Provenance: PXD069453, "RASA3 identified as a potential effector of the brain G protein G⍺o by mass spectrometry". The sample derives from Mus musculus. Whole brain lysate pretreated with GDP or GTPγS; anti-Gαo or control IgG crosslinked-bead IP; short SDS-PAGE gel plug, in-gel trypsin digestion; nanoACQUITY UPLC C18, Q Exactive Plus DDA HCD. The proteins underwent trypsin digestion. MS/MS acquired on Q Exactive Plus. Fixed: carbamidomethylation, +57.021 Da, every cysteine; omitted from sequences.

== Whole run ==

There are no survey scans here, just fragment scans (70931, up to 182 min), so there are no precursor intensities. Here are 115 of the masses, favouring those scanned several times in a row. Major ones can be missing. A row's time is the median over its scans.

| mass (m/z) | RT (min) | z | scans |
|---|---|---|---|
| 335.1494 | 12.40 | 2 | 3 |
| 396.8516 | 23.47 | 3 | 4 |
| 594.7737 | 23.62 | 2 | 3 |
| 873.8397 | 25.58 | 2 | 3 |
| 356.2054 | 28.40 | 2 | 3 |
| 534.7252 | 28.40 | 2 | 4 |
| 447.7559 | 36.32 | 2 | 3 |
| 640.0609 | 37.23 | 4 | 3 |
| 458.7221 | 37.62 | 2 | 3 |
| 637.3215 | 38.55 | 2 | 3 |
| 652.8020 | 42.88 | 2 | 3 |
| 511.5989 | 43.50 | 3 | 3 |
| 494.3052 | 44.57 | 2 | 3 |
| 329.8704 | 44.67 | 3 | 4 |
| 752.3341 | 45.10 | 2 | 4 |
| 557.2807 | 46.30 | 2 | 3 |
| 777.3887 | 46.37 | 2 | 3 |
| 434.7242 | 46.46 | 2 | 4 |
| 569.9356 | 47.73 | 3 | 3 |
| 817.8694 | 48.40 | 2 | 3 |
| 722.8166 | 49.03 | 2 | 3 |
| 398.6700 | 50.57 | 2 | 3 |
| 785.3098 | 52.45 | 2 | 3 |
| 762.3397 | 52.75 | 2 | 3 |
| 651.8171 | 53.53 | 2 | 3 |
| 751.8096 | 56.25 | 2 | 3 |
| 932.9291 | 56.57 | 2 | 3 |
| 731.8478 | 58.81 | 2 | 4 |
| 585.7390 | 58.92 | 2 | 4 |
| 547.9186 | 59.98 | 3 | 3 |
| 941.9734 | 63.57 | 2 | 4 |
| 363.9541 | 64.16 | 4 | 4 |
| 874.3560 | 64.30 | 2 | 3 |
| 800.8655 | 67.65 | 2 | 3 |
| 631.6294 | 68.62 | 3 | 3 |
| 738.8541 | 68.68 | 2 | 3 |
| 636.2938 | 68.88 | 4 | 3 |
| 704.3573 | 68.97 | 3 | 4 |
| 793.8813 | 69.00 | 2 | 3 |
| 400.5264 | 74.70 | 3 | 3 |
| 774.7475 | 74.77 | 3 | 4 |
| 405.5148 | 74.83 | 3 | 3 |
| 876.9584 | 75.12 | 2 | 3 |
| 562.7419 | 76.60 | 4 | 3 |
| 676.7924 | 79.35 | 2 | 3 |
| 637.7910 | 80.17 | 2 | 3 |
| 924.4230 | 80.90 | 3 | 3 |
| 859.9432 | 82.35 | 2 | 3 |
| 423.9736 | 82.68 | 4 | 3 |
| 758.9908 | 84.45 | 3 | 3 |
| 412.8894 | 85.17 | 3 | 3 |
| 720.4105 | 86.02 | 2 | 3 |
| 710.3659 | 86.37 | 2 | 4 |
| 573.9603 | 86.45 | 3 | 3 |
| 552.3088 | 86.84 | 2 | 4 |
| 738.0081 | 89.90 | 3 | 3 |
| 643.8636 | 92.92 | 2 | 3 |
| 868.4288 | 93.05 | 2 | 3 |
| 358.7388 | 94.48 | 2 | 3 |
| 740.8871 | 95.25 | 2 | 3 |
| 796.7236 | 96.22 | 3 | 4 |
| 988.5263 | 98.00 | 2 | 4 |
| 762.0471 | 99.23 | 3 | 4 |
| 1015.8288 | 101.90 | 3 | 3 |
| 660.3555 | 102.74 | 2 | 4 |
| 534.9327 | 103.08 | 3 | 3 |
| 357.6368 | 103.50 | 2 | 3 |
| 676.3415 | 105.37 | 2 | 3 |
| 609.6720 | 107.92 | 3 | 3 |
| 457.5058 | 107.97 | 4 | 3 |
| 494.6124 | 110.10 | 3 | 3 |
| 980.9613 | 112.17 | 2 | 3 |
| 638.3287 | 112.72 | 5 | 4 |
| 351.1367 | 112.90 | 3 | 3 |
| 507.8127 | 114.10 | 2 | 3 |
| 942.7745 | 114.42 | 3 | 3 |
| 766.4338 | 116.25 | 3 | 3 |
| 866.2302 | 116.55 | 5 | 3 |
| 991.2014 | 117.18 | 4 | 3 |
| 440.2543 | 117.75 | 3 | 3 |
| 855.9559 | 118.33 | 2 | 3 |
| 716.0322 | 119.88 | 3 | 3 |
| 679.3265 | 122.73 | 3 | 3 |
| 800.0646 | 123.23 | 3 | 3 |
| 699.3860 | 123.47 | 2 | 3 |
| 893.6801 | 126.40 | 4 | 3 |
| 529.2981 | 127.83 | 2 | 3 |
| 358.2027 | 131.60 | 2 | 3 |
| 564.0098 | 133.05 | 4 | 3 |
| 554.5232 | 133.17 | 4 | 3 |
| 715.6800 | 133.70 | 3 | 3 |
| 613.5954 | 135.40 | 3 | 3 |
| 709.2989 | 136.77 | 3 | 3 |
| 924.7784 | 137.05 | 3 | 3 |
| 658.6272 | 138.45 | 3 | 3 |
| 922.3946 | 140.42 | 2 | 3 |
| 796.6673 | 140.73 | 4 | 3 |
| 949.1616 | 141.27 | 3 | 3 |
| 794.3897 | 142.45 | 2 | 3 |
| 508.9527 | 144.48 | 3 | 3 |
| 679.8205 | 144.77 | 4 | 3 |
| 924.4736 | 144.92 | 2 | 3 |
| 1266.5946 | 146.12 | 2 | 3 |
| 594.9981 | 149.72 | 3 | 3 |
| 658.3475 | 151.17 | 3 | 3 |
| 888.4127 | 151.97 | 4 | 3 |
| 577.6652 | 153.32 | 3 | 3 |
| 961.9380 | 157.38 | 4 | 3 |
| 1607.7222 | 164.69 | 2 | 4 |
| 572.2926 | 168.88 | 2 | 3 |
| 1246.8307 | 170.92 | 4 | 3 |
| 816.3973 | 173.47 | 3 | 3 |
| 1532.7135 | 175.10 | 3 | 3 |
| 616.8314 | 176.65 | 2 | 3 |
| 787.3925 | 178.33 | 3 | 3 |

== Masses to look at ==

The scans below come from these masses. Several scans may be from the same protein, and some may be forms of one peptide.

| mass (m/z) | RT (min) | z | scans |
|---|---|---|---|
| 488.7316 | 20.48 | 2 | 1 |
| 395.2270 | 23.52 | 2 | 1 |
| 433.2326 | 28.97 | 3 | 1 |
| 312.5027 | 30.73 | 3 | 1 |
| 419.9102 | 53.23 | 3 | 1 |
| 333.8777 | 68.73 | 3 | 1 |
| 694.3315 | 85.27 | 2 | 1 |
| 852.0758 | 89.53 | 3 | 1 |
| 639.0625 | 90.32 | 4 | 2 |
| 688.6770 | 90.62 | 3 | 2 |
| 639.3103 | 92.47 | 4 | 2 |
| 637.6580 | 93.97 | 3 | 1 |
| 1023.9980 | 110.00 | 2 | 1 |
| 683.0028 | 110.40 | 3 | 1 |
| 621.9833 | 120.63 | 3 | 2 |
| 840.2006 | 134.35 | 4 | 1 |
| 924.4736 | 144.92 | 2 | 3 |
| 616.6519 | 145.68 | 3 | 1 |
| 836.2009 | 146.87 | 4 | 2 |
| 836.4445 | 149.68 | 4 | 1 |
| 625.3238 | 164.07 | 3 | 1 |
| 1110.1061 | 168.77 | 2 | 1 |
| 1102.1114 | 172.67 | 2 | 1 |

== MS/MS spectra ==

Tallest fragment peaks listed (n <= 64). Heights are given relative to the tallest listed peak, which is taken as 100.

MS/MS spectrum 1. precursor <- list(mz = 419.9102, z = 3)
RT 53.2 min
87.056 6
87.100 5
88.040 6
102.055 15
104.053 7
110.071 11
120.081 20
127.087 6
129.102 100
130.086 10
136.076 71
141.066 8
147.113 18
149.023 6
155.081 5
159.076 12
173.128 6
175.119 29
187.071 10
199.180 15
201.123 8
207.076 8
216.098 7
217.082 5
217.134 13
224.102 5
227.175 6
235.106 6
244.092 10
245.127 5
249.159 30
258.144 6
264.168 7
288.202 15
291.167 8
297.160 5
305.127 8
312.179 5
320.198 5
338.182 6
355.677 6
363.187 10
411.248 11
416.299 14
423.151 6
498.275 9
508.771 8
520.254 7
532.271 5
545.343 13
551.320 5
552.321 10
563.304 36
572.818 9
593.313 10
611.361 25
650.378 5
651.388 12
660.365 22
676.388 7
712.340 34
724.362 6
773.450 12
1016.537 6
Fragment matches: 147.113 [y1], 416.299 [y3], 545.343 [y4], 660.365 [y5], 773.450 [y6], 1016.537 [y8], 508.771 [y8^2], 572.818 [y9^2], 129.102 [y1-H2O], 130.086 [y1-NH3], 264.168 [y4-H2O^2], 291.167 [b5-NH3^2], 87.056 [N immonium], 102.055 [E immonium]
ID: LKNELN[Deamidated]ELRK
How sure: 0.99

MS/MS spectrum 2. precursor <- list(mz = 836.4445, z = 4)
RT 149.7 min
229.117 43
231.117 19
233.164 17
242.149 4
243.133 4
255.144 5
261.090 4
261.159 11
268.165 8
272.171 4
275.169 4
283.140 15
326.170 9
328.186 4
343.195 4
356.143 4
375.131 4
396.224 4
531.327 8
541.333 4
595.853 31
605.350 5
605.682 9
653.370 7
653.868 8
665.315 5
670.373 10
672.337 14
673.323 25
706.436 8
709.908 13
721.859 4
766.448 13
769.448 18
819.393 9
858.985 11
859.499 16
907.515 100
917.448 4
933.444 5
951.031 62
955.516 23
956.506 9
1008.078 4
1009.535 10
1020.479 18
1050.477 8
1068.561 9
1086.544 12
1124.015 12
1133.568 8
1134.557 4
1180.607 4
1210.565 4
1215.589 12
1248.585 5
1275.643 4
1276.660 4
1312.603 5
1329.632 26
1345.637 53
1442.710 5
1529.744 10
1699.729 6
Fragment matches: 272.171 [y2], 531.327 [y9^2], 595.853 [y10^2], 653.370 [y11^2], 709.908 [y12^2], 766.448 [y13^2], 858.985 [y15^2], 907.515 [y16^2], 605.350 [y16^3], 951.031 [y17^2], 541.333 [b5], 670.373 [b6], 769.448 [b7], 955.516 [b9], 1086.544 [b10], 1215.589 [b11], 1329.632 [b12], 665.315 [b12^2], 1442.710 [b13], 721.859 [b13^2], 1529.744 [b14], 255.144 [y2-NH3], 1312.603 [b12-NH3], 229.117 [internal-EV], 242.149 [internal-QI], 243.133 [internal-EL], 261.090 [internal-Q[Deamidated]M], 283.140 [internal-PGQ], 375.131 [internal-MEN], 396.224 [internal-PGQI], 605.682 [y16^3 iso1], 653.868 [y11^2 iso1]
ID: KIGELEVGQ[Deamidated]MENISPGQIIDEPIRPVNIPR
How sure: 0.95

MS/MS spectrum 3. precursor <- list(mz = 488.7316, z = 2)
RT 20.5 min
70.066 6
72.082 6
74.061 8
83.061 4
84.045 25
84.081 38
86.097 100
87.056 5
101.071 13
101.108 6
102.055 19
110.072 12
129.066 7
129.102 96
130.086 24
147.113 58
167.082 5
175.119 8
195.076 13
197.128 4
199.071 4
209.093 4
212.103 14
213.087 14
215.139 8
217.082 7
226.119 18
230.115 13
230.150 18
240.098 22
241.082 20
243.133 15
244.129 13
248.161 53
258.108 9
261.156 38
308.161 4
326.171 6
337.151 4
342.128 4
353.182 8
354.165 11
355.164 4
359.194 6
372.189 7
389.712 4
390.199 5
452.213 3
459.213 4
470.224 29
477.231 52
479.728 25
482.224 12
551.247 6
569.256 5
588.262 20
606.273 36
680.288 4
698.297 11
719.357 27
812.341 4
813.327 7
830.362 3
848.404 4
Fragment matches: 147.113 [y1], 261.156 [y2], 390.199 [y3], 477.231 [y4], 606.273 [y5], 719.357 [y6], 848.404 [y7], 258.108 [b2], 129.102 [y1-H2O], 130.086 [y1-NH3], 244.129 [y2-NH3], 372.189 [y3-H2O], 588.262 [y5-H2O], 240.098 [b2-H2O], 241.082 [b2-NH3], 353.182 [b3-H2O], 354.165 [b3-NH3], 482.224 [b4-H2O], 569.256 [b5-H2O], 698.297 [b6-H2O], 812.341 [b7-H2O], 813.327 [b7-NH3], 101.071 [a1], 230.115 [a2], 479.728 [prec-H2O^2], 199.071 [internal-ES-H2O], 215.139 [internal-EL-CO], 217.082 [internal-ES], 243.133 [internal-EL], 84.045 [E-H2O immonium], 84.081 [K-NH3 immonium], 86.097 [L/I immonium], 87.056 [N immonium], 101.108 [K immonium], 102.055 [E immonium]
ID: QELESENK
How sure: 0.99

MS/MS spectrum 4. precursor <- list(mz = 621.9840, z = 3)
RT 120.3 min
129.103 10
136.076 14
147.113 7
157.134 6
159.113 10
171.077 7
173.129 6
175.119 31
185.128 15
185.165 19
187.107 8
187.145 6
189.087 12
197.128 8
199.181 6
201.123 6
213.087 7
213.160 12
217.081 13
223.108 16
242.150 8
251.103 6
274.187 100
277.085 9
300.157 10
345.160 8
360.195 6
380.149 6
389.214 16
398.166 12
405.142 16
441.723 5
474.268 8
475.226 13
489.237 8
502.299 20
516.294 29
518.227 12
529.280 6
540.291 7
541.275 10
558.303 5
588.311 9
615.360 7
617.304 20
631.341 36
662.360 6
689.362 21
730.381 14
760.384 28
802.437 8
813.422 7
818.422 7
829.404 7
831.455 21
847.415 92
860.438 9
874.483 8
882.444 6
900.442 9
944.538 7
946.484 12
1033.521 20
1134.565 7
Fragment matches: 175.119 [y1], 274.187 [y2], 389.214 [y3], 502.299 [y4], 631.341 [y5], 760.384 [y6], 847.415 [y7], 946.484 [y8], 1033.521 [y9], 1134.565 [y10], 213.160 [b2], 360.195 [b3], 489.237 [b4], 730.381 [b6], 829.404 [y7-H2O], 813.422 [b7-H2O], 900.442 [b8-H2O], 185.165 [a2], 159.113 [internal-SV-CO], 171.077 [internal-TS-H2O], 187.107 [internal-SV], 189.087 [internal-TS], 217.081 [internal-SE], 242.150 [internal-QL], 277.085 [internal-M[Oxidation]E], 405.142 [internal-M[Oxidation]EQ], 518.227 [internal-LM[Oxidation]EQ]
ID: VLM[Oxidation]EQLTSVSEELDVR
How sure: 0.99

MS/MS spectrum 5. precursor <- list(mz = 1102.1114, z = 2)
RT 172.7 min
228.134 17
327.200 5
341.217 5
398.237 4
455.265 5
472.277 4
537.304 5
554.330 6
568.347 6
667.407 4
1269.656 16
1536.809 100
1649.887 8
Fragment matches: 1269.656 [y10], 1536.809 [y13], 1649.887 [y14], 228.134 [b3], 327.200 [b4], 554.330 [b6], 667.407 [b7], 537.304 [b6-NH3], 341.217 [internal-NLI], 398.237 [internal-AVNL]
ID: GVAVNLIPGLPAYILFMCVR
How sure: 0.90

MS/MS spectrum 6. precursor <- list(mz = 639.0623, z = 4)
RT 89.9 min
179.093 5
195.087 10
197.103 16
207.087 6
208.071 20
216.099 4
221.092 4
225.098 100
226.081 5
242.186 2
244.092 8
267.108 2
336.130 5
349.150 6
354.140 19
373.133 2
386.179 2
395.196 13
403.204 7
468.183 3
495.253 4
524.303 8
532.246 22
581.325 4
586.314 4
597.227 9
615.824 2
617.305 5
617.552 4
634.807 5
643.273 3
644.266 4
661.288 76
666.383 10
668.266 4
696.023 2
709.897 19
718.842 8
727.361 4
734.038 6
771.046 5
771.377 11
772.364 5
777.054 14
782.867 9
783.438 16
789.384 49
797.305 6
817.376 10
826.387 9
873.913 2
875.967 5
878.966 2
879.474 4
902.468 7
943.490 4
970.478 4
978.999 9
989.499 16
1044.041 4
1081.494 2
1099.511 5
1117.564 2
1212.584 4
Fragment matches: 403.204 [y3], 532.246 [y4], 661.288 [y5], 789.384 [y6], 395.196 [y6^2], 902.468 [y7], 989.499 [y8], 495.253 [y8^2], 1117.564 [y9], 615.824 [y10^2], 878.966 [y15^2], 586.314 [y15^3], 943.490 [y16^2], 978.999 [y17^2], 696.023 [y18^3], 734.038 [y19^3], 777.054 [y20^3], 617.305 [y21^4], 225.098 [b2], 354.140 [b3], 468.183 [b4], 597.227 [b5], 668.266 [b6], 797.305 [b7], 718.842 [b13^2], 782.867 [b14^2], 826.387 [b15^2], 386.179 [y3-NH3], 643.273 [y5-H2O], 644.266 [y5-NH3], 771.377 [y6-H2O], 772.364 [y6-NH3], 207.087 [b2-H2O], 336.130 [b3-H2O], 226.081 [b4-NH3^2], 817.376 [b15-H2O^2], 197.103 [a2], 634.807 [prec-NH3^4], 216.099 [internal-QS], 242.186 [internal-LK], 244.092 [internal-EN], 267.108 [internal-HE], 373.133 [internal-ENE], 617.552 [y21^4 iso1], 879.474 [y15^2 iso1]
ID: SHENEAEALRGEIQSLKEENNR
How sure: 0.99

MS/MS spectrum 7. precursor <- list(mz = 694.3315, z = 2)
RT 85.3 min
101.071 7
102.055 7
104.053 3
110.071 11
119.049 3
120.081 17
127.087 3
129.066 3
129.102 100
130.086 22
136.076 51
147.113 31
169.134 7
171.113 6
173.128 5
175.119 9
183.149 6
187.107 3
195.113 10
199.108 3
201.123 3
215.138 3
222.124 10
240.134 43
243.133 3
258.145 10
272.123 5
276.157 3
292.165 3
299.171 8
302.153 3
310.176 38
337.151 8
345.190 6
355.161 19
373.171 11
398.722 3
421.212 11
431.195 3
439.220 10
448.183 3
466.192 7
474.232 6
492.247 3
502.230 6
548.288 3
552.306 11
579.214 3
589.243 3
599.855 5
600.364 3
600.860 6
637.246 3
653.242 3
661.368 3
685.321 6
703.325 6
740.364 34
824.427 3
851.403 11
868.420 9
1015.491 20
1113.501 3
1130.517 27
Fragment matches: 147.113 [y1], 310.176 [y2], 439.220 [y3], 552.306 [y4], 740.364 [y6], 868.420 [y7], 1015.491 [y8], 1130.517 [y9], 258.145 [b2], 373.171 [b3], 129.102 [y1-H2O], 130.086 [y1-NH3], 292.165 [y2-H2O], 421.212 [y3-H2O], 851.403 [y7-NH3], 1113.501 [y9-NH3], 240.134 [b2-H2O], 355.161 [b3-H2O], 502.230 [b4-H2O], 102.055 [a1], 685.321 [prec-H2O^2], 215.138 [internal-LE-CO], 243.133 [internal-LE], 302.153 [internal-GML], 431.195 [internal-GMLE], 448.183 [internal-DFQG], 101.071 [Q immonium], 104.053 [M immonium], 120.081 [F immonium], 136.076 [Y immonium]
ID: EKDFQGMLEYK
How sure: 0.99

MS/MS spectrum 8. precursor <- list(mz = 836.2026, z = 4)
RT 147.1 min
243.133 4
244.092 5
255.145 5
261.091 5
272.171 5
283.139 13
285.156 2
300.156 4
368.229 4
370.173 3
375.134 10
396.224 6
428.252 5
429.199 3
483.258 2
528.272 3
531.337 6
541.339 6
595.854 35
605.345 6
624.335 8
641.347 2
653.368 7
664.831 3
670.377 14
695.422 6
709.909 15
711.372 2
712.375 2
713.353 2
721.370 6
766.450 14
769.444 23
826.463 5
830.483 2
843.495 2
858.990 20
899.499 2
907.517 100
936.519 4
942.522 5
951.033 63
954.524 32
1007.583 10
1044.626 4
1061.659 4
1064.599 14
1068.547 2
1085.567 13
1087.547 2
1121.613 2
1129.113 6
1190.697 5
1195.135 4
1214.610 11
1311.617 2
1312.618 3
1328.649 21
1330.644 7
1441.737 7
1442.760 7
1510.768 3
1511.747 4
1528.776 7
Relative to scan 2, this peptide measures about 0.97 Da lighter. Shared peaks include scan 2's y10^2, y11^2, y12^2, y13^2, y15^2, y16^2, y16^3 and y17^2. Shifted by that mass, divided by the ion's charge: that scan's b10 to 1085.567, b11 to 1214.610, b12 to 1328.649, b12^2 to 664.831, b13 to 1441.737.
Fragment matches: 272.171 [y2], 695.422 [y6], 1061.659 [y9], 531.337 [y9^2], 1190.697 [y10], 595.854 [y10^2], 653.368 [y11^2], 709.909 [y12^2], 766.450 [y13^2], 830.483 [y14^2], 858.990 [y15^2], 907.517 [y16^2], 605.345 [y16^3], 951.033 [y17^2], 1007.583 [y18^2], 1064.599 [y19^2], 1129.113 [y20^2], 428.252 [b4], 541.339 [b5], 670.377 [b6], 769.444 [b7], 826.463 [b8], 954.524 [b9], 1085.567 [b10], 1214.610 [b11], 1328.649 [b12], 664.831 [b12^2], 1441.737 [b13], 721.370 [b13^2], 1528.776 [b14], 255.145 [y2-NH3], 368.229 [y3-NH3], 1044.626 [y9-NH3], 942.522 [y17-NH3^2], 936.519 [b9-H2O], 1068.547 [b10-NH3], 1311.617 [b12-NH3], 712.375 [b13-H2O^2], 1510.768 [b14-H2O], 1511.747 [b14-NH3], 243.133 [internal-EL], 244.092 [internal-EN], 261.091 [internal-ME], 283.139 [internal-PGQ], 285.156 [internal-VGQ], 300.156 [internal-IGE], 370.173 [internal-SPGQ], 375.134 [internal-MEN], 396.224 [internal-PGQI], 429.199 [internal-GELE], 624.335 [internal-PGQIID], 1312.618 [b12-NH3 iso1]
ID: KIGELEVGQMENISPGQIIDEPIRPVNIPR
How sure: 0.99

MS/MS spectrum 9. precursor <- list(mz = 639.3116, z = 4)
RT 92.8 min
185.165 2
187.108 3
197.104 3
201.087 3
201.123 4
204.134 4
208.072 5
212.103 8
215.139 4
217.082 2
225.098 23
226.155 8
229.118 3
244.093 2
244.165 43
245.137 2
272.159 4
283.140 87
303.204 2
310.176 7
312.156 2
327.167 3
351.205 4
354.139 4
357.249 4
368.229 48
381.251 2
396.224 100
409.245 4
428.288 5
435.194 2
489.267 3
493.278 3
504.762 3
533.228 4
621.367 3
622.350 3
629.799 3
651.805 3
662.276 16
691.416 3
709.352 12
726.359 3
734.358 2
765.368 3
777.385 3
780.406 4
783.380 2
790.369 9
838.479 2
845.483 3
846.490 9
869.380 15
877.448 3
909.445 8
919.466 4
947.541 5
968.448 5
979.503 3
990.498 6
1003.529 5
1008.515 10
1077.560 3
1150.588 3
Compared with scan 6, the neutral mass is about 1.00 Da heavier. Recurring here: scan 6's b2 and b3. Moved by the same mass, divided by the ion's charge: that scan's y5 to 662.276, y6 to 790.369, y8 to 990.498, y17^2 to 979.503, y19^3 to 734.358.
Fragment matches: 533.228 [y4], 662.276 [y5], 790.369 [y6], 990.498 [y8], 709.352 [y12^2], 979.503 [y17^2], 734.358 [y19^3], 777.385 [y20^3], 225.098 [b2], 354.139 [b3], 197.104 [a2]
ID: SHENEAEALRGEIQSLKEENN[Deamidated]R
How sure: 0.60
Competing matches: SHENEAEALRGEIQSLKEEN[Deamidated]NR (0.20)
The doubt is over which residue is modified.

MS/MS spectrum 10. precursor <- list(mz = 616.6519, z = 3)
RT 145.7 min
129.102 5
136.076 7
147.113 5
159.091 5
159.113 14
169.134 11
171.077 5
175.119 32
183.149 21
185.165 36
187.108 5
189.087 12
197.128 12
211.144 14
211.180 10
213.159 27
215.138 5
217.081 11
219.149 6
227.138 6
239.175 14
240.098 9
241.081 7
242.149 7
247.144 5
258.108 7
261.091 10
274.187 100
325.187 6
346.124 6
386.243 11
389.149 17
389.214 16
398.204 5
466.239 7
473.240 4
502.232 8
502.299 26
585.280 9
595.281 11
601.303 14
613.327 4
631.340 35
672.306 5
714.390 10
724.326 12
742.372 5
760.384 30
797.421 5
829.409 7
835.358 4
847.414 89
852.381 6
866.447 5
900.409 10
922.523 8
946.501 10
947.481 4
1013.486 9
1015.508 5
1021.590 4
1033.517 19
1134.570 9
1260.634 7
Against scan 4, the neutral mass is about 16.00 Da lighter. The peaks in common include that scan's y2, y3, y4, y5, y6, y7, y9 and y10. Moved by the same mass: scan 4's b4 to 473.240, b6 to 714.390.
Fragment matches: 175.119 [y1], 274.187 [y2], 389.214 [y3], 502.299 [y4], 631.340 [y5], 760.384 [y6], 847.414 [y7], 1033.517 [y9], 1134.570 [y10], 213.159 [b2], 473.240 [b4], 601.303 [b5], 714.390 [b6], 613.327 [y5-H2O], 742.372 [y6-H2O], 829.409 [y7-H2O], 1015.508 [y9-H2O], 797.421 [b7-H2O], 185.165 [a2], 159.113 [internal-SV-CO], 171.077 [internal-TS-H2O], 187.108 [internal-SV], 189.087 [internal-TS], 197.128 [internal-LT-H2O], 215.138 [internal-LT], 217.081 [internal-SE], 240.098 [internal-EQ-H2O], 258.108 [internal-EQ], 261.091 [internal-ME], 346.124 [internal-SEE], 389.149 [internal-MEQ], 502.232 [internal-LMEQ]
ID: VLMEQLTSVSEELDVR
How sure: 0.99
Apparently also in the isolation window: LQQLFNHTMFILEQEEYQR, 4+, precursor 617.56. Ions: 242.149 [b2], 466.239 [y3], 595.281 [y4], 724.326 [y5], 852.381 [y6]

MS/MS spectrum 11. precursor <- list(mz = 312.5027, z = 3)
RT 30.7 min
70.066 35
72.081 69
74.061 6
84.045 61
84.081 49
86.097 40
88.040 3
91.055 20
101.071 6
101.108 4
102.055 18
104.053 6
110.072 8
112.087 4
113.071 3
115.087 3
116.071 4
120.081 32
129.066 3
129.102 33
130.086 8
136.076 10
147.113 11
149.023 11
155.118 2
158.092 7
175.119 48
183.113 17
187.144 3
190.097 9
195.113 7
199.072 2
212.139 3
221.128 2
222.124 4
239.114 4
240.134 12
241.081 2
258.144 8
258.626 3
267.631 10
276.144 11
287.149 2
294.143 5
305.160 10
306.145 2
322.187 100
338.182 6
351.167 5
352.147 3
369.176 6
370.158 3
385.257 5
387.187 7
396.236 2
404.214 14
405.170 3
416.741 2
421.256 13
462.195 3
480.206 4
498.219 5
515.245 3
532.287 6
Fragment matches: 175.119 [y1], 322.187 [y2], 421.256 [y3], 258.144 [b2], 387.187 [b3], 515.245 [b4], 158.092 [y1-NH3], 305.160 [y2-NH3], 532.287 [y4-NH3], 240.134 [b2-H2O], 369.176 [b3-H2O], 370.158 [b3-NH3], 498.219 [b4-NH3], 101.108 [a1], 72.081 [V immonium], 84.045 [E-H2O immonium], 84.081 [K-NH3 immonium], 101.071 [Q immonium], 102.055 [E immonium], 112.087 [R-NH3 immonium], 120.081 [F immonium]
ID: KEEQVFR
How sure: 0.99

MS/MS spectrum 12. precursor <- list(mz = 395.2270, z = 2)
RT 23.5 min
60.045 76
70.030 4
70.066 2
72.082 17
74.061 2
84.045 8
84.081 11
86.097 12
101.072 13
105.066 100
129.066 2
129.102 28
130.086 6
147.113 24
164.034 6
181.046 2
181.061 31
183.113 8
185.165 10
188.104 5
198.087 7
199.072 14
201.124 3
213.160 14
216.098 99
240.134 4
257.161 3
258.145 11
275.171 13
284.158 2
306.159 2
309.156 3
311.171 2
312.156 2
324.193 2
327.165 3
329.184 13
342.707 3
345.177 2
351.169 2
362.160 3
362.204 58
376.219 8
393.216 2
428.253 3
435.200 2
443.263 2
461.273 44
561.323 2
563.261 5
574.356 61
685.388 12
Fragment matches: 147.113 [y1], 275.171 [y2], 362.204 [y3], 461.273 [y4], 574.356 [y5], 216.098 [b2], 329.184 [b3], 428.253 [b4], 129.102 [y1-H2O], 130.086 [y1-NH3], 257.161 [y2-H2O], 258.145 [y2-NH3], 345.177 [y3-NH3], 443.263 [y4-H2O], 685.388 [y6-NH3], 342.707 [y6-H2O^2], 198.087 [b2-H2O], 199.072 [b2-NH3], 311.171 [b3-H2O], 312.156 [b3-NH3], 60.045 [a1], 188.104 [a2], 185.165 [internal-LV-CO], 213.160 [internal-LV], 72.082 [V immonium], 84.045 [Q-NH3 immonium], 84.081 [K-NH3 immonium], 86.097 [L/I immonium], 101.072 [Q immonium]
ID: SQLVSQK
How sure: 0.99

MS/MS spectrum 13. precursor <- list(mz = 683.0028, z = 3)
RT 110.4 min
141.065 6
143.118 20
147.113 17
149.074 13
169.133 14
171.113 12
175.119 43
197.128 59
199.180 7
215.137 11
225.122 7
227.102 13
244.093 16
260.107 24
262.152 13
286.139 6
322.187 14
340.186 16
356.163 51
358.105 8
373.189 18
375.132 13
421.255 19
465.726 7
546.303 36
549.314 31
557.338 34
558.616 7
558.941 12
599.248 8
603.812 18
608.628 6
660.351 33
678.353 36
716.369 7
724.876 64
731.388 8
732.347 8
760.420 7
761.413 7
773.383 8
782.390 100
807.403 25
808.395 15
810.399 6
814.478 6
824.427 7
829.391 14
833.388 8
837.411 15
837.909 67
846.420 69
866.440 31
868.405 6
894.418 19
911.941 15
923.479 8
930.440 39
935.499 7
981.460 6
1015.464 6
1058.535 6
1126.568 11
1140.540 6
Against scan 11, this peptide measures about 1111.50 Da heavier. The peaks in common include scan 11's y1, y2 and y3.
Fragment matches: 175.119 [y1], 322.187 [y2], 421.255 [y3], 549.314 [y4], 678.353 [y5], 807.403 [y6], 935.499 [y7], 546.303 [y8^2], 603.812 [y9^2], 660.351 [y10^2], 724.876 [y11^2], 782.390 [y12^2], 846.420 [y13^2], 911.941 [y14^2], 225.122 [b2], 356.163 [b3], 599.248 [b5], 716.369 [y11-NH3^2], 773.383 [y12-H2O^2], 837.411 [y13-H2O^2], 837.909 [y13-NH3^2], 197.128 [a2], 244.093 [internal-QD], 260.107 [internal-MQ], 373.189 [internal-LMQ], 375.132 [internal-MQD]
ID: [Gln->pyro-Glu]-QLMQDELDRKEEQVFR
How sure: 0.99

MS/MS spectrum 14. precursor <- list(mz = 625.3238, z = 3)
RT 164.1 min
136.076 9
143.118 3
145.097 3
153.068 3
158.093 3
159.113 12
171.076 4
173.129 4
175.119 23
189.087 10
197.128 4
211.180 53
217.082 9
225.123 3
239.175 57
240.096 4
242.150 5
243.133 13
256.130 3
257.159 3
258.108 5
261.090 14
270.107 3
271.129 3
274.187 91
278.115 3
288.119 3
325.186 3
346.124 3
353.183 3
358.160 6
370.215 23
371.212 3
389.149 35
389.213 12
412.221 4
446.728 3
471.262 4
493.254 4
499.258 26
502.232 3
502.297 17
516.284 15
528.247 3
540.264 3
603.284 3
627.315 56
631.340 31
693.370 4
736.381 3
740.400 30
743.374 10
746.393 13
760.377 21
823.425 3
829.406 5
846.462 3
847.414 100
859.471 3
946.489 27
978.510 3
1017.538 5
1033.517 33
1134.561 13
Against scan 10, this peptide measures about 26.02 Da heavier. Recurring here: scan 10's y2, y3, y4, y5, y6, y7, y9 and y10. Moved by the same mass: that scan's b2 to 239.175, b4 to 499.258, b5 to 627.315, b6 to 740.400.
Fragment matches: 175.119 [y1], 274.187 [y2], 389.213 [y3], 502.297 [y4], 631.340 [y5], 760.377 [y6], 847.414 [y7], 946.489 [y8], 1033.517 [y9], 1134.561 [y10], 239.175 [b2], 370.215 [b3], 499.258 [b4], 627.315 [b5], 740.400 [b6], 158.093 [y1-NH3], 257.159 [y2-NH3], 829.406 [y7-H2O], 211.180 [a2], 471.262 [a4], 171.076 [internal-TS-H2O], 189.087 [internal-TS], 217.082 [internal-SE], 225.123 [internal-EL-H2O], 240.096 [internal-EQ-H2O], 242.150 [internal-QL], 243.133 [internal-EL], 258.108 [internal-EQ], 261.090 [internal-ME], 346.124 [internal-SEE], 358.160 [internal-ELD], 389.149 [internal-MEQ], 502.232 [internal-LMEQ]
ID: [Delta:H(2)C(2)]-VLMEQLTSVSEELDVR
How sure: 0.90

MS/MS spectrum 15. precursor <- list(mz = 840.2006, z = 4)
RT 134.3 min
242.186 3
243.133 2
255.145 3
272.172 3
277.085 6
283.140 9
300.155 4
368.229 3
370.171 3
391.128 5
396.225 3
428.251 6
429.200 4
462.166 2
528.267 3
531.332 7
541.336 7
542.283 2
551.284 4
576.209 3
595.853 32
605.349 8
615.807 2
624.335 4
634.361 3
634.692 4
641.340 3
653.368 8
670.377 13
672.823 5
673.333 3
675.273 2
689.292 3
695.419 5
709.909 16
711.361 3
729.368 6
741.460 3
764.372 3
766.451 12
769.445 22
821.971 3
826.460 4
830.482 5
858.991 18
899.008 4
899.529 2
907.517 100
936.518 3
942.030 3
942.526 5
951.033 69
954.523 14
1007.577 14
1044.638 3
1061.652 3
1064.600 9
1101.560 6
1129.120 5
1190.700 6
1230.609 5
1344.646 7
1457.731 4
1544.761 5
Against scan 8, the neutral mass is about 15.99 Da heavier. Recurring here: that scan's y14^2, y15^2, y16^2, y16^3, y17^2, y18^2, y19^2 and y20^2. Shifted by that mass, divided by the ion's charge: scan 8's b10 to 1101.560, b11 to 1230.609, b12 to 1344.646, b12^2 to 672.823, b13 to 1457.731.
Fragment matches: 272.172 [y2], 695.419 [y6], 1061.652 [y9], 531.332 [y9^2], 1190.700 [y10], 595.853 [y10^2], 653.368 [y11^2], 709.909 [y12^2], 766.451 [y13^2], 830.482 [y14^2], 858.991 [y15^2], 907.517 [y16^2], 605.349 [y16^3], 951.033 [y17^2], 634.361 [y17^3], 1007.577 [y18^2], 1064.600 [y19^2], 1129.120 [y20^2], 242.186 [b2], 428.251 [b4], 541.336 [b5], 670.377 [b6], 769.445 [b7], 826.460 [b8], 954.523 [b9], 1101.560 [b10], 551.284 [b10^2], 1230.609 [b11], 615.807 [b11^2], 1344.646 [b12], 672.823 [b12^2], 1457.731 [b13], 729.368 [b13^2], 1544.761 [b14], 255.145 [y2-NH3], 368.229 [y3-NH3], 1044.638 [y9-NH3], 821.971 [y14-NH3^2], 899.008 [y16-NH3^2], 942.030 [y17-H2O^2], 942.526 [y17-NH3^2], 936.518 [b9-H2O], 542.283 [b10-H2O^2], 764.372 [b14-NH3^2], 243.133 [internal-EL], 277.085 [internal-M[Oxidation]E], 283.140 [internal-PGQ], 300.155 [internal-IGE], 370.171 [internal-SPGQ], 391.128 [internal-M[Oxidation]EN], 396.225 [internal-PGQI], 429.200 [internal-GELE], 462.166 [internal-GQM[Oxidation]E], 624.335 [internal-PGQIID], 634.692 [y17^3 iso1]
ID: KIGELEVGQM[Oxidation]ENISPGQIIDEPIRPVNIPR
How sure: 0.99

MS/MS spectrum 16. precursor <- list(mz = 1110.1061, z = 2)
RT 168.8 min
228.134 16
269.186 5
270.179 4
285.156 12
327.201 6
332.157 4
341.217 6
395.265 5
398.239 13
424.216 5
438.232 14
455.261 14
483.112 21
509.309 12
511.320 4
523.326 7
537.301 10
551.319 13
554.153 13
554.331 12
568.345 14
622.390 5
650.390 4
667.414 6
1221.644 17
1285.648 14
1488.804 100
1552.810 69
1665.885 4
Relative to scan 5, the neutral mass is about 15.99 Da heavier. The peaks in common include scan 5's b3, b4, b6 and b7. Shifted by that mass: that scan's y10 to 1285.648, y13 to 1552.810, y14 to 1665.885.
Fragment matches: 1285.648 [y10], 1552.810 [y13], 1665.885 [y14], 228.134 [b3], 327.201 [b4], 554.331 [b6], 667.414 [b7], 1221.644 [y10-CH4SO], 1488.804 [y13-CH4SO], 424.216 [b5-NH3], 537.301 [b6-NH3], 650.390 [b7-NH3], 270.179 [internal-VAV], 285.156 [internal-AVN], 341.217 [internal-NLI], 398.239 [internal-AVNL]
ID: GVAVNLIPGLPAYILFM[Oxidation]CVR
How sure: 0.90

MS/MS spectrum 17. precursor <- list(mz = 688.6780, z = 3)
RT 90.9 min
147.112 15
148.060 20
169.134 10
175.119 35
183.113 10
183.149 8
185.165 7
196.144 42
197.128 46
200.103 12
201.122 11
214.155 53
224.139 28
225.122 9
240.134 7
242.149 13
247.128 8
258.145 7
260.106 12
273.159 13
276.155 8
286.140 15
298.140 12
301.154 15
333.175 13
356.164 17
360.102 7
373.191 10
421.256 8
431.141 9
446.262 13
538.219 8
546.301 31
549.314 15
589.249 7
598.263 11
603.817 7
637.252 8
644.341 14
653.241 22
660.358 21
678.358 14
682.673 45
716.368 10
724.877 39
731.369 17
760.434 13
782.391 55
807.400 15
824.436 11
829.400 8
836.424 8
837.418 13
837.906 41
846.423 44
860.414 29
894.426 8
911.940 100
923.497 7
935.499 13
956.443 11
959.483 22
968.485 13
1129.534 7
Compared with scan 13, the neutral mass is about 17.03 Da heavier. Recurring here: scan 13's y7, y8^2, y9^2, y10^2, y11^2, y12^2, y13^2 and y14^2. Shifted by that mass: scan 13's b2 to 242.149, b3 to 373.191.
Fragment matches: 175.119 [y1], 421.256 [y3], 549.314 [y4], 678.358 [y5], 807.400 [y6], 935.499 [y7], 546.301 [y8^2], 603.817 [y9^2], 660.358 [y10^2], 724.877 [y11^2], 782.391 [y12^2], 846.423 [y13^2], 911.940 [y14^2], 968.485 [y15^2], 242.149 [b2], 373.191 [b3], 1129.534 [b9], 716.368 [y11-NH3^2], 837.418 [y13-H2O^2], 837.906 [y13-NH3^2], 959.483 [y15-H2O^2], 224.139 [b2-H2O], 225.122 [b2-NH3], 356.164 [b3-NH3], 598.263 [b5-H2O], 214.155 [a2], 682.673 [prec-H2O^3], 240.134 [internal-KE-H2O], 258.145 [internal-KE], 260.106 [internal-MQ]
ID: QLMQDELDRKEEQVFR
How sure: 0.99

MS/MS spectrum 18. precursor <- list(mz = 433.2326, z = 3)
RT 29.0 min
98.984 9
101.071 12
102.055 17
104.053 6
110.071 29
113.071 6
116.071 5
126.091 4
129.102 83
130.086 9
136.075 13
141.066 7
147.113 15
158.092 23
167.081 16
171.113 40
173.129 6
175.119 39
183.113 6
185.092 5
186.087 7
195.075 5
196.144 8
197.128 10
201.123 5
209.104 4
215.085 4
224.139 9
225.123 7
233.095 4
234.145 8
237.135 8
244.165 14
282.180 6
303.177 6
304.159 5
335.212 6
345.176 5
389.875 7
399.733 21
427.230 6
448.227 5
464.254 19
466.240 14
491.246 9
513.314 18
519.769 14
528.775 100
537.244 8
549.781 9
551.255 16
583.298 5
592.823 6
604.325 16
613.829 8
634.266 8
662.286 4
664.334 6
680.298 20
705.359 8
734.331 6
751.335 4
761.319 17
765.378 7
Fragment matches: 175.119 [y1], 513.314 [y4], 335.212 [y5^2], 399.733 [y6^2], 464.254 [y7^2], 528.775 [y8^2], 592.823 [y9^2], 158.092 [y1-NH3], 519.769 [y8-H2O^2], 224.139 [b2-H2O], 225.123 [b2-NH3], 427.230 [prec-H2O^3], 101.071 [Q immonium], 102.055 [E immonium]
ID: [Acetyl]-AKEEERPQIR
How sure: 0.85

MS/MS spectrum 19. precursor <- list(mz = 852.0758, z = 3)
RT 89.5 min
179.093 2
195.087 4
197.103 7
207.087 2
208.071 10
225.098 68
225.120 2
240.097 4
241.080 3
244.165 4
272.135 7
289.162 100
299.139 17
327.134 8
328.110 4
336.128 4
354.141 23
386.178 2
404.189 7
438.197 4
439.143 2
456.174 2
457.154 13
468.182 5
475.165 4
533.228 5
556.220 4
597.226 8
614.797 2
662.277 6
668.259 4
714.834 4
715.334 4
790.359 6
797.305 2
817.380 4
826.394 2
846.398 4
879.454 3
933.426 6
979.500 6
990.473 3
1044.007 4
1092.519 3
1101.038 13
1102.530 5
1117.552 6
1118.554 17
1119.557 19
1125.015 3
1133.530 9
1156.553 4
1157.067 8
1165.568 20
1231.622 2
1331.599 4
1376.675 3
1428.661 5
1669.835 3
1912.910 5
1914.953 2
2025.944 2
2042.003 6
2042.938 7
Against scan 6, this peptide measures about 0.99 Da heavier. Shared peaks include scan 6's b2, b3, b4, b5, b6, b7 and b15^2. Shifted by that mass: scan 6's y3 to 404.189, y4 to 533.228, y5 to 662.277, y6 to 790.359, y8 to 990.473.
Fragment matches: 289.162 [y2], 404.189 [y3], 533.228 [y4], 662.277 [y5], 790.359 [y6], 990.473 [y8], 1118.554 [y9], 1231.622 [y10], 879.454 [y15^2], 979.500 [y17^2], 1044.007 [y18^2], 1101.038 [y19^2], 1165.568 [y20^2], 225.098 [b2], 354.141 [b3], 468.182 [b4], 597.226 [b5], 668.259 [b6], 797.305 [b7], 826.394 [b15^2], 1133.530 [b20^2], 272.135 [y2-NH3], 386.178 [y3-H2O], 1669.835 [y14-NH3], 1092.519 [y19-NH3^2], 1156.553 [y20-H2O^2], 1157.067 [y20-NH3^2], 207.087 [b2-H2O], 336.128 [b3-H2O], 817.380 [b15-H2O^2], 1125.015 [b20-NH3^2], 197.103 [a2], 846.398 [prec-NH3^3], 1119.557 [y9 iso1]
ID: SHENEAEALRGEIQSLKEEN[Deamidated]NR
How sure: 0.99

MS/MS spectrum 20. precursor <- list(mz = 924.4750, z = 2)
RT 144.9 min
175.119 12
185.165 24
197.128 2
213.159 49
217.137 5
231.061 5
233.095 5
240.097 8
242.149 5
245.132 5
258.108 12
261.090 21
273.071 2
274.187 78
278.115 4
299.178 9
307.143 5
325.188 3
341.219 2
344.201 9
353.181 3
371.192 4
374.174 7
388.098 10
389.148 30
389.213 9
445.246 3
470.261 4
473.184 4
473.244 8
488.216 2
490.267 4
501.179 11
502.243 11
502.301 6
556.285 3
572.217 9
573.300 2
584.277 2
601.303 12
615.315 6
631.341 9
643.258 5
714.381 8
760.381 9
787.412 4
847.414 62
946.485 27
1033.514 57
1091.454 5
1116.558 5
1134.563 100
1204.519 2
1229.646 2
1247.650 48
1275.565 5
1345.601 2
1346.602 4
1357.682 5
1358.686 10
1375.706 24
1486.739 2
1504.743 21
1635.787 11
The same neutral mass as scan 10, in a different charge state. Recurring here: scan 10's y2, y3, y4, y5, y6, y7, y9 and y10.
Fragment matches: 175.119 [y1], 274.187 [y2], 389.213 [y3], 502.301 [y4], 631.341 [y5], 760.381 [y6], 847.414 [y7], 946.485 [y8], 1033.514 [y9], 1134.563 [y10], 1247.650 [y11], 1375.706 [y12], 1504.743 [y13], 1635.787 [y14], 213.159 [b2], 344.201 [b3], 473.244 [b4], 601.303 [b5], 714.381 [b6], 1116.558 [y10-H2O], 1229.646 [y11-H2O], 615.315 [y11-H2O^2], 1357.682 [y12-H2O], 1358.686 [y12-NH3], 1486.739 [y13-H2O], 584.277 [b5-NH3], 185.165 [a2], 445.246 [a4], 217.137 [internal-LM-CO], 233.095 [internal-ME-CO], 240.097 [internal-EQ-H2O], 242.149 [internal-QL], 245.132 [internal-LM], 258.108 [internal-EQ], 261.090 [internal-ME], 353.181 [internal-EQL-H2O], 371.192 [internal-EQL], 374.174 [internal-LME], 389.148 [internal-MEQ]
ID: VLMEQLTSVSEELDVR
How sure: 0.99

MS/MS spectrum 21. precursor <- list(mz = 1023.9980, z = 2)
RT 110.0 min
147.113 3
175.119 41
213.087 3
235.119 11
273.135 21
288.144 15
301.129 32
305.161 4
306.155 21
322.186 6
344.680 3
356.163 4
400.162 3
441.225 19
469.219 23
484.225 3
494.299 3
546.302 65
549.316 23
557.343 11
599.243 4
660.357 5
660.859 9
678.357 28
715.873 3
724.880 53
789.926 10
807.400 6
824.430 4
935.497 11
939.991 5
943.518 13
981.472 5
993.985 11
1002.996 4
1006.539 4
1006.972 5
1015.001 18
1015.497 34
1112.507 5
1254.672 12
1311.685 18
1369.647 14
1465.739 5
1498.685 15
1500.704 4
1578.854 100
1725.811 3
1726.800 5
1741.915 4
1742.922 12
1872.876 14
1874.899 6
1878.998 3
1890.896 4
Same neutral mass as scan 13, in a different charge state and at about the same time. Recurring here: that scan's y2, y4, y5, y6, y7, y8^2, y10^2 and y11^2.
Fragment matches: 175.119 [y1], 322.186 [y2], 549.316 [y4], 678.357 [y5], 807.400 [y6], 935.497 [y7], 546.302 [y8^2], 660.357 [y10^2], 724.880 [y11^2], 356.163 [b3], 484.225 [b4], 1112.507 [b9], 1369.647 [b11], 1498.685 [b12], 1725.811 [b14], 1872.876 [b15], 305.161 [y2-NH3], 715.873 [y11-H2O^2], 1015.001 [prec-H2O^2], 1015.497 [prec-NH3^2], 1726.800 [b14 iso1]
ID: [Gln->pyro-Glu]-QLMQDELDRKEEQVFR
How sure: 0.99

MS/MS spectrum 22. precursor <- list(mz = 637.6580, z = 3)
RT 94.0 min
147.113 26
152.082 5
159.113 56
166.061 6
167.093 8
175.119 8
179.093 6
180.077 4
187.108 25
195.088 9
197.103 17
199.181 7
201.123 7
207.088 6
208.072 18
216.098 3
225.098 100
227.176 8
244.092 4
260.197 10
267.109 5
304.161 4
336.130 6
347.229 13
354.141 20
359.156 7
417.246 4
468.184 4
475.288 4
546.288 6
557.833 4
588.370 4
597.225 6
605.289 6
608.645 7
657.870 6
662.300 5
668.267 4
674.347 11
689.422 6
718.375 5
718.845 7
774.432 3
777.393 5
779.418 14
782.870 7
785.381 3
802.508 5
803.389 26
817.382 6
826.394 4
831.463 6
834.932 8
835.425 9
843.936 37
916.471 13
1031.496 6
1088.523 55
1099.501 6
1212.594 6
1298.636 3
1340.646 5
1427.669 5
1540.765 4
Against scan 6, the neutral mass is about 642.27 Da lighter. Recurring here: scan 6's b2, b3, b4, b5, b6, b13^2, b14^2 and b15^2. Shifted by that mass, divided by the ion's charge: scan 6's y6 to 147.113 (y1 here), y7 to 260.197 (y2 here), y8 to 347.229 (y3 here), y9 to 475.288 (y4 here), y15^2 to 557.833 (y10^2 here).
Fragment matches: 147.113 [y1], 260.197 [y2], 347.229 [y3], 475.288 [y4], 588.370 [y5], 774.432 [y7], 557.833 [y10^2], 657.870 [y12^2], 779.418 [y14^2], 843.936 [y15^2], 608.645 [y16^3], 225.098 [b2], 354.141 [b3], 468.184 [b4], 597.225 [b5], 668.267 [b6], 662.300 [b12^2], 718.845 [b13^2], 782.870 [b14^2], 826.394 [b15^2], 834.932 [y15-H2O^2], 835.425 [y15-NH3^2], 207.088 [b2-H2O], 336.130 [b3-H2O], 817.382 [b15-H2O^2], 197.103 [a2], 201.123 [internal-SL], 216.098 [internal-QS], 244.092 [internal-EN], 267.109 [internal-HE]
ID: SHENEAEALRGEIQSLK
How sure: 0.99
Apparently also in the isolation window: SVGDIEQELER, 2+, precursor 637.82. Ions: 175.119 [y1], 187.108 [b2], 304.161 [y2], 359.156 [b4], 417.246 [y3], 546.288 [y4], 674.347 [y5], 803.389 [y6], 916.471 [y7], 1031.496 [y8], 1088.523 [y9]

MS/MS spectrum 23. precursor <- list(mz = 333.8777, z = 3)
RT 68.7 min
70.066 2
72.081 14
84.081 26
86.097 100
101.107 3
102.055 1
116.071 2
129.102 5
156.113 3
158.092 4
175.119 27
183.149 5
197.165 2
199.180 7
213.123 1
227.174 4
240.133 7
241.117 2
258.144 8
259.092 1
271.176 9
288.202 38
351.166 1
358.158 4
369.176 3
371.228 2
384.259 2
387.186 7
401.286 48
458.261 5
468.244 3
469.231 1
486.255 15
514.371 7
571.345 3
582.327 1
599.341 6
Fragment matches: 175.119 [y1], 288.202 [y2], 401.286 [y3], 514.371 [y4], 258.144 [b2], 387.186 [b3], 486.255 [b4], 599.341 [b5], 158.092 [y1-NH3], 271.176 [y2-NH3], 384.259 [y3-NH3], 240.133 [b2-H2O], 241.117 [b2-NH3], 369.176 [b3-H2O], 468.244 [b4-H2O], 469.231 [b4-NH3], 101.107 [a1], 458.261 [a4], 571.345 [a5], 199.180 [internal-LI-CO], 227.174 [internal-LI], 259.092 [internal-EE], 358.158 [internal-EEV], 72.081 [V immonium], 84.081 [K-NH3 immonium], 86.097 [L/I immonium], 102.055 [E immonium]
ID: KEEVLILR
How sure: 0.99

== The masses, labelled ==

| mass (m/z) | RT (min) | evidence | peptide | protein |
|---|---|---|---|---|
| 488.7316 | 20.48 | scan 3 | QELESENK | Myo5a (or a close relative) |
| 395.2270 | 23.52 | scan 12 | SQLVSQK | Myo5a |
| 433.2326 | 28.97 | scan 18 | [Acetyl]-AKEEERPQIR | Myo5a |
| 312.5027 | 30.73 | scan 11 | KEEQVFR | Myo5a |
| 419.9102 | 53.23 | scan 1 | LKNELN[Deamidated]ELRK | Myo5a |
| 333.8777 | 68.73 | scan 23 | KEEVLILR | Myo5a (or a close relative) |
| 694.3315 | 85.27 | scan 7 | EKDFQGMLEYK | Myo5a |
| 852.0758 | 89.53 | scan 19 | SHENEAEALRGEIQSLKEEN[Deamidated]NR | Myo5a |
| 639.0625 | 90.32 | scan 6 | SHENEAEALRGEIQSLKEENNR | Myo5a |
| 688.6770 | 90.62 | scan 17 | QLMQDELDRKEEQVFR | Myo5a |
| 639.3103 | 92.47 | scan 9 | SHENEAEALRGEIQSLKEENN[Deamidated]R (site uncertain) | Myo5a |
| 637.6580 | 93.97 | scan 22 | SHENEAEALRGEIQSLK | Myo5a |
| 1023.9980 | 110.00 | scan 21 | [Gln->pyro-Glu]-QLMQDELDRKEEQVFR | Myo5a |
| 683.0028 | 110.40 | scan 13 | [Gln->pyro-Glu]-QLMQDELDRKEEQVFR | Myo5a |
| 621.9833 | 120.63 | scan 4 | VLM[Oxidation]EQLTSVSEELDVR | Myo5a |
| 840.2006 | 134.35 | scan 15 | KIGELEVGQM[Oxidation]ENISPGQIIDEPIRPVNIPR | Myo5a |
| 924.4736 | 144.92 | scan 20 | VLMEQLTSVSEELDVR | Myo5a |
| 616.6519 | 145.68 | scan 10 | VLMEQLTSVSEELDVR | Myo5a |
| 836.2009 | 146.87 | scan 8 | KIGELEVGQMENISPGQIIDEPIRPVNIPR | Myo5a |
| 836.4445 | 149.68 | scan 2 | KIGELEVGQ[Deamidated]MENISPGQIIDEPIRPVNIPR | Myo5a |
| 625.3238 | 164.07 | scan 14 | [Delta:H(2)C(2)]-VLMEQLTSVSEELDVR | Myo5a |
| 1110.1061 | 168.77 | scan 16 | GVAVNLIPGLPAYILFM[Oxidation]CVR | Myo5a |
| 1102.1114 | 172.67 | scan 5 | GVAVNLIPGLPAYILFMCVR | Myo5a |

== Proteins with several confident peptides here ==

- Scans 1, 2, 3, 4, 5, 6, 7, 8, 9, 10, 11, 12, 13, 14, 15, 16, 17, 18, 19, 20, 21, 22 and 23: 13 peptides of Unconventional myosin-Va (Myo5a, Q99104). These scans cover residues 1170-1185, 1188-1197, 1209-1216, 1218-1227, 1247-1277, 1332-1353, 1437-1466, 1468-1478 and 1497-1516 of its 1853 residues. 2 of the peptides could also come from a close relative.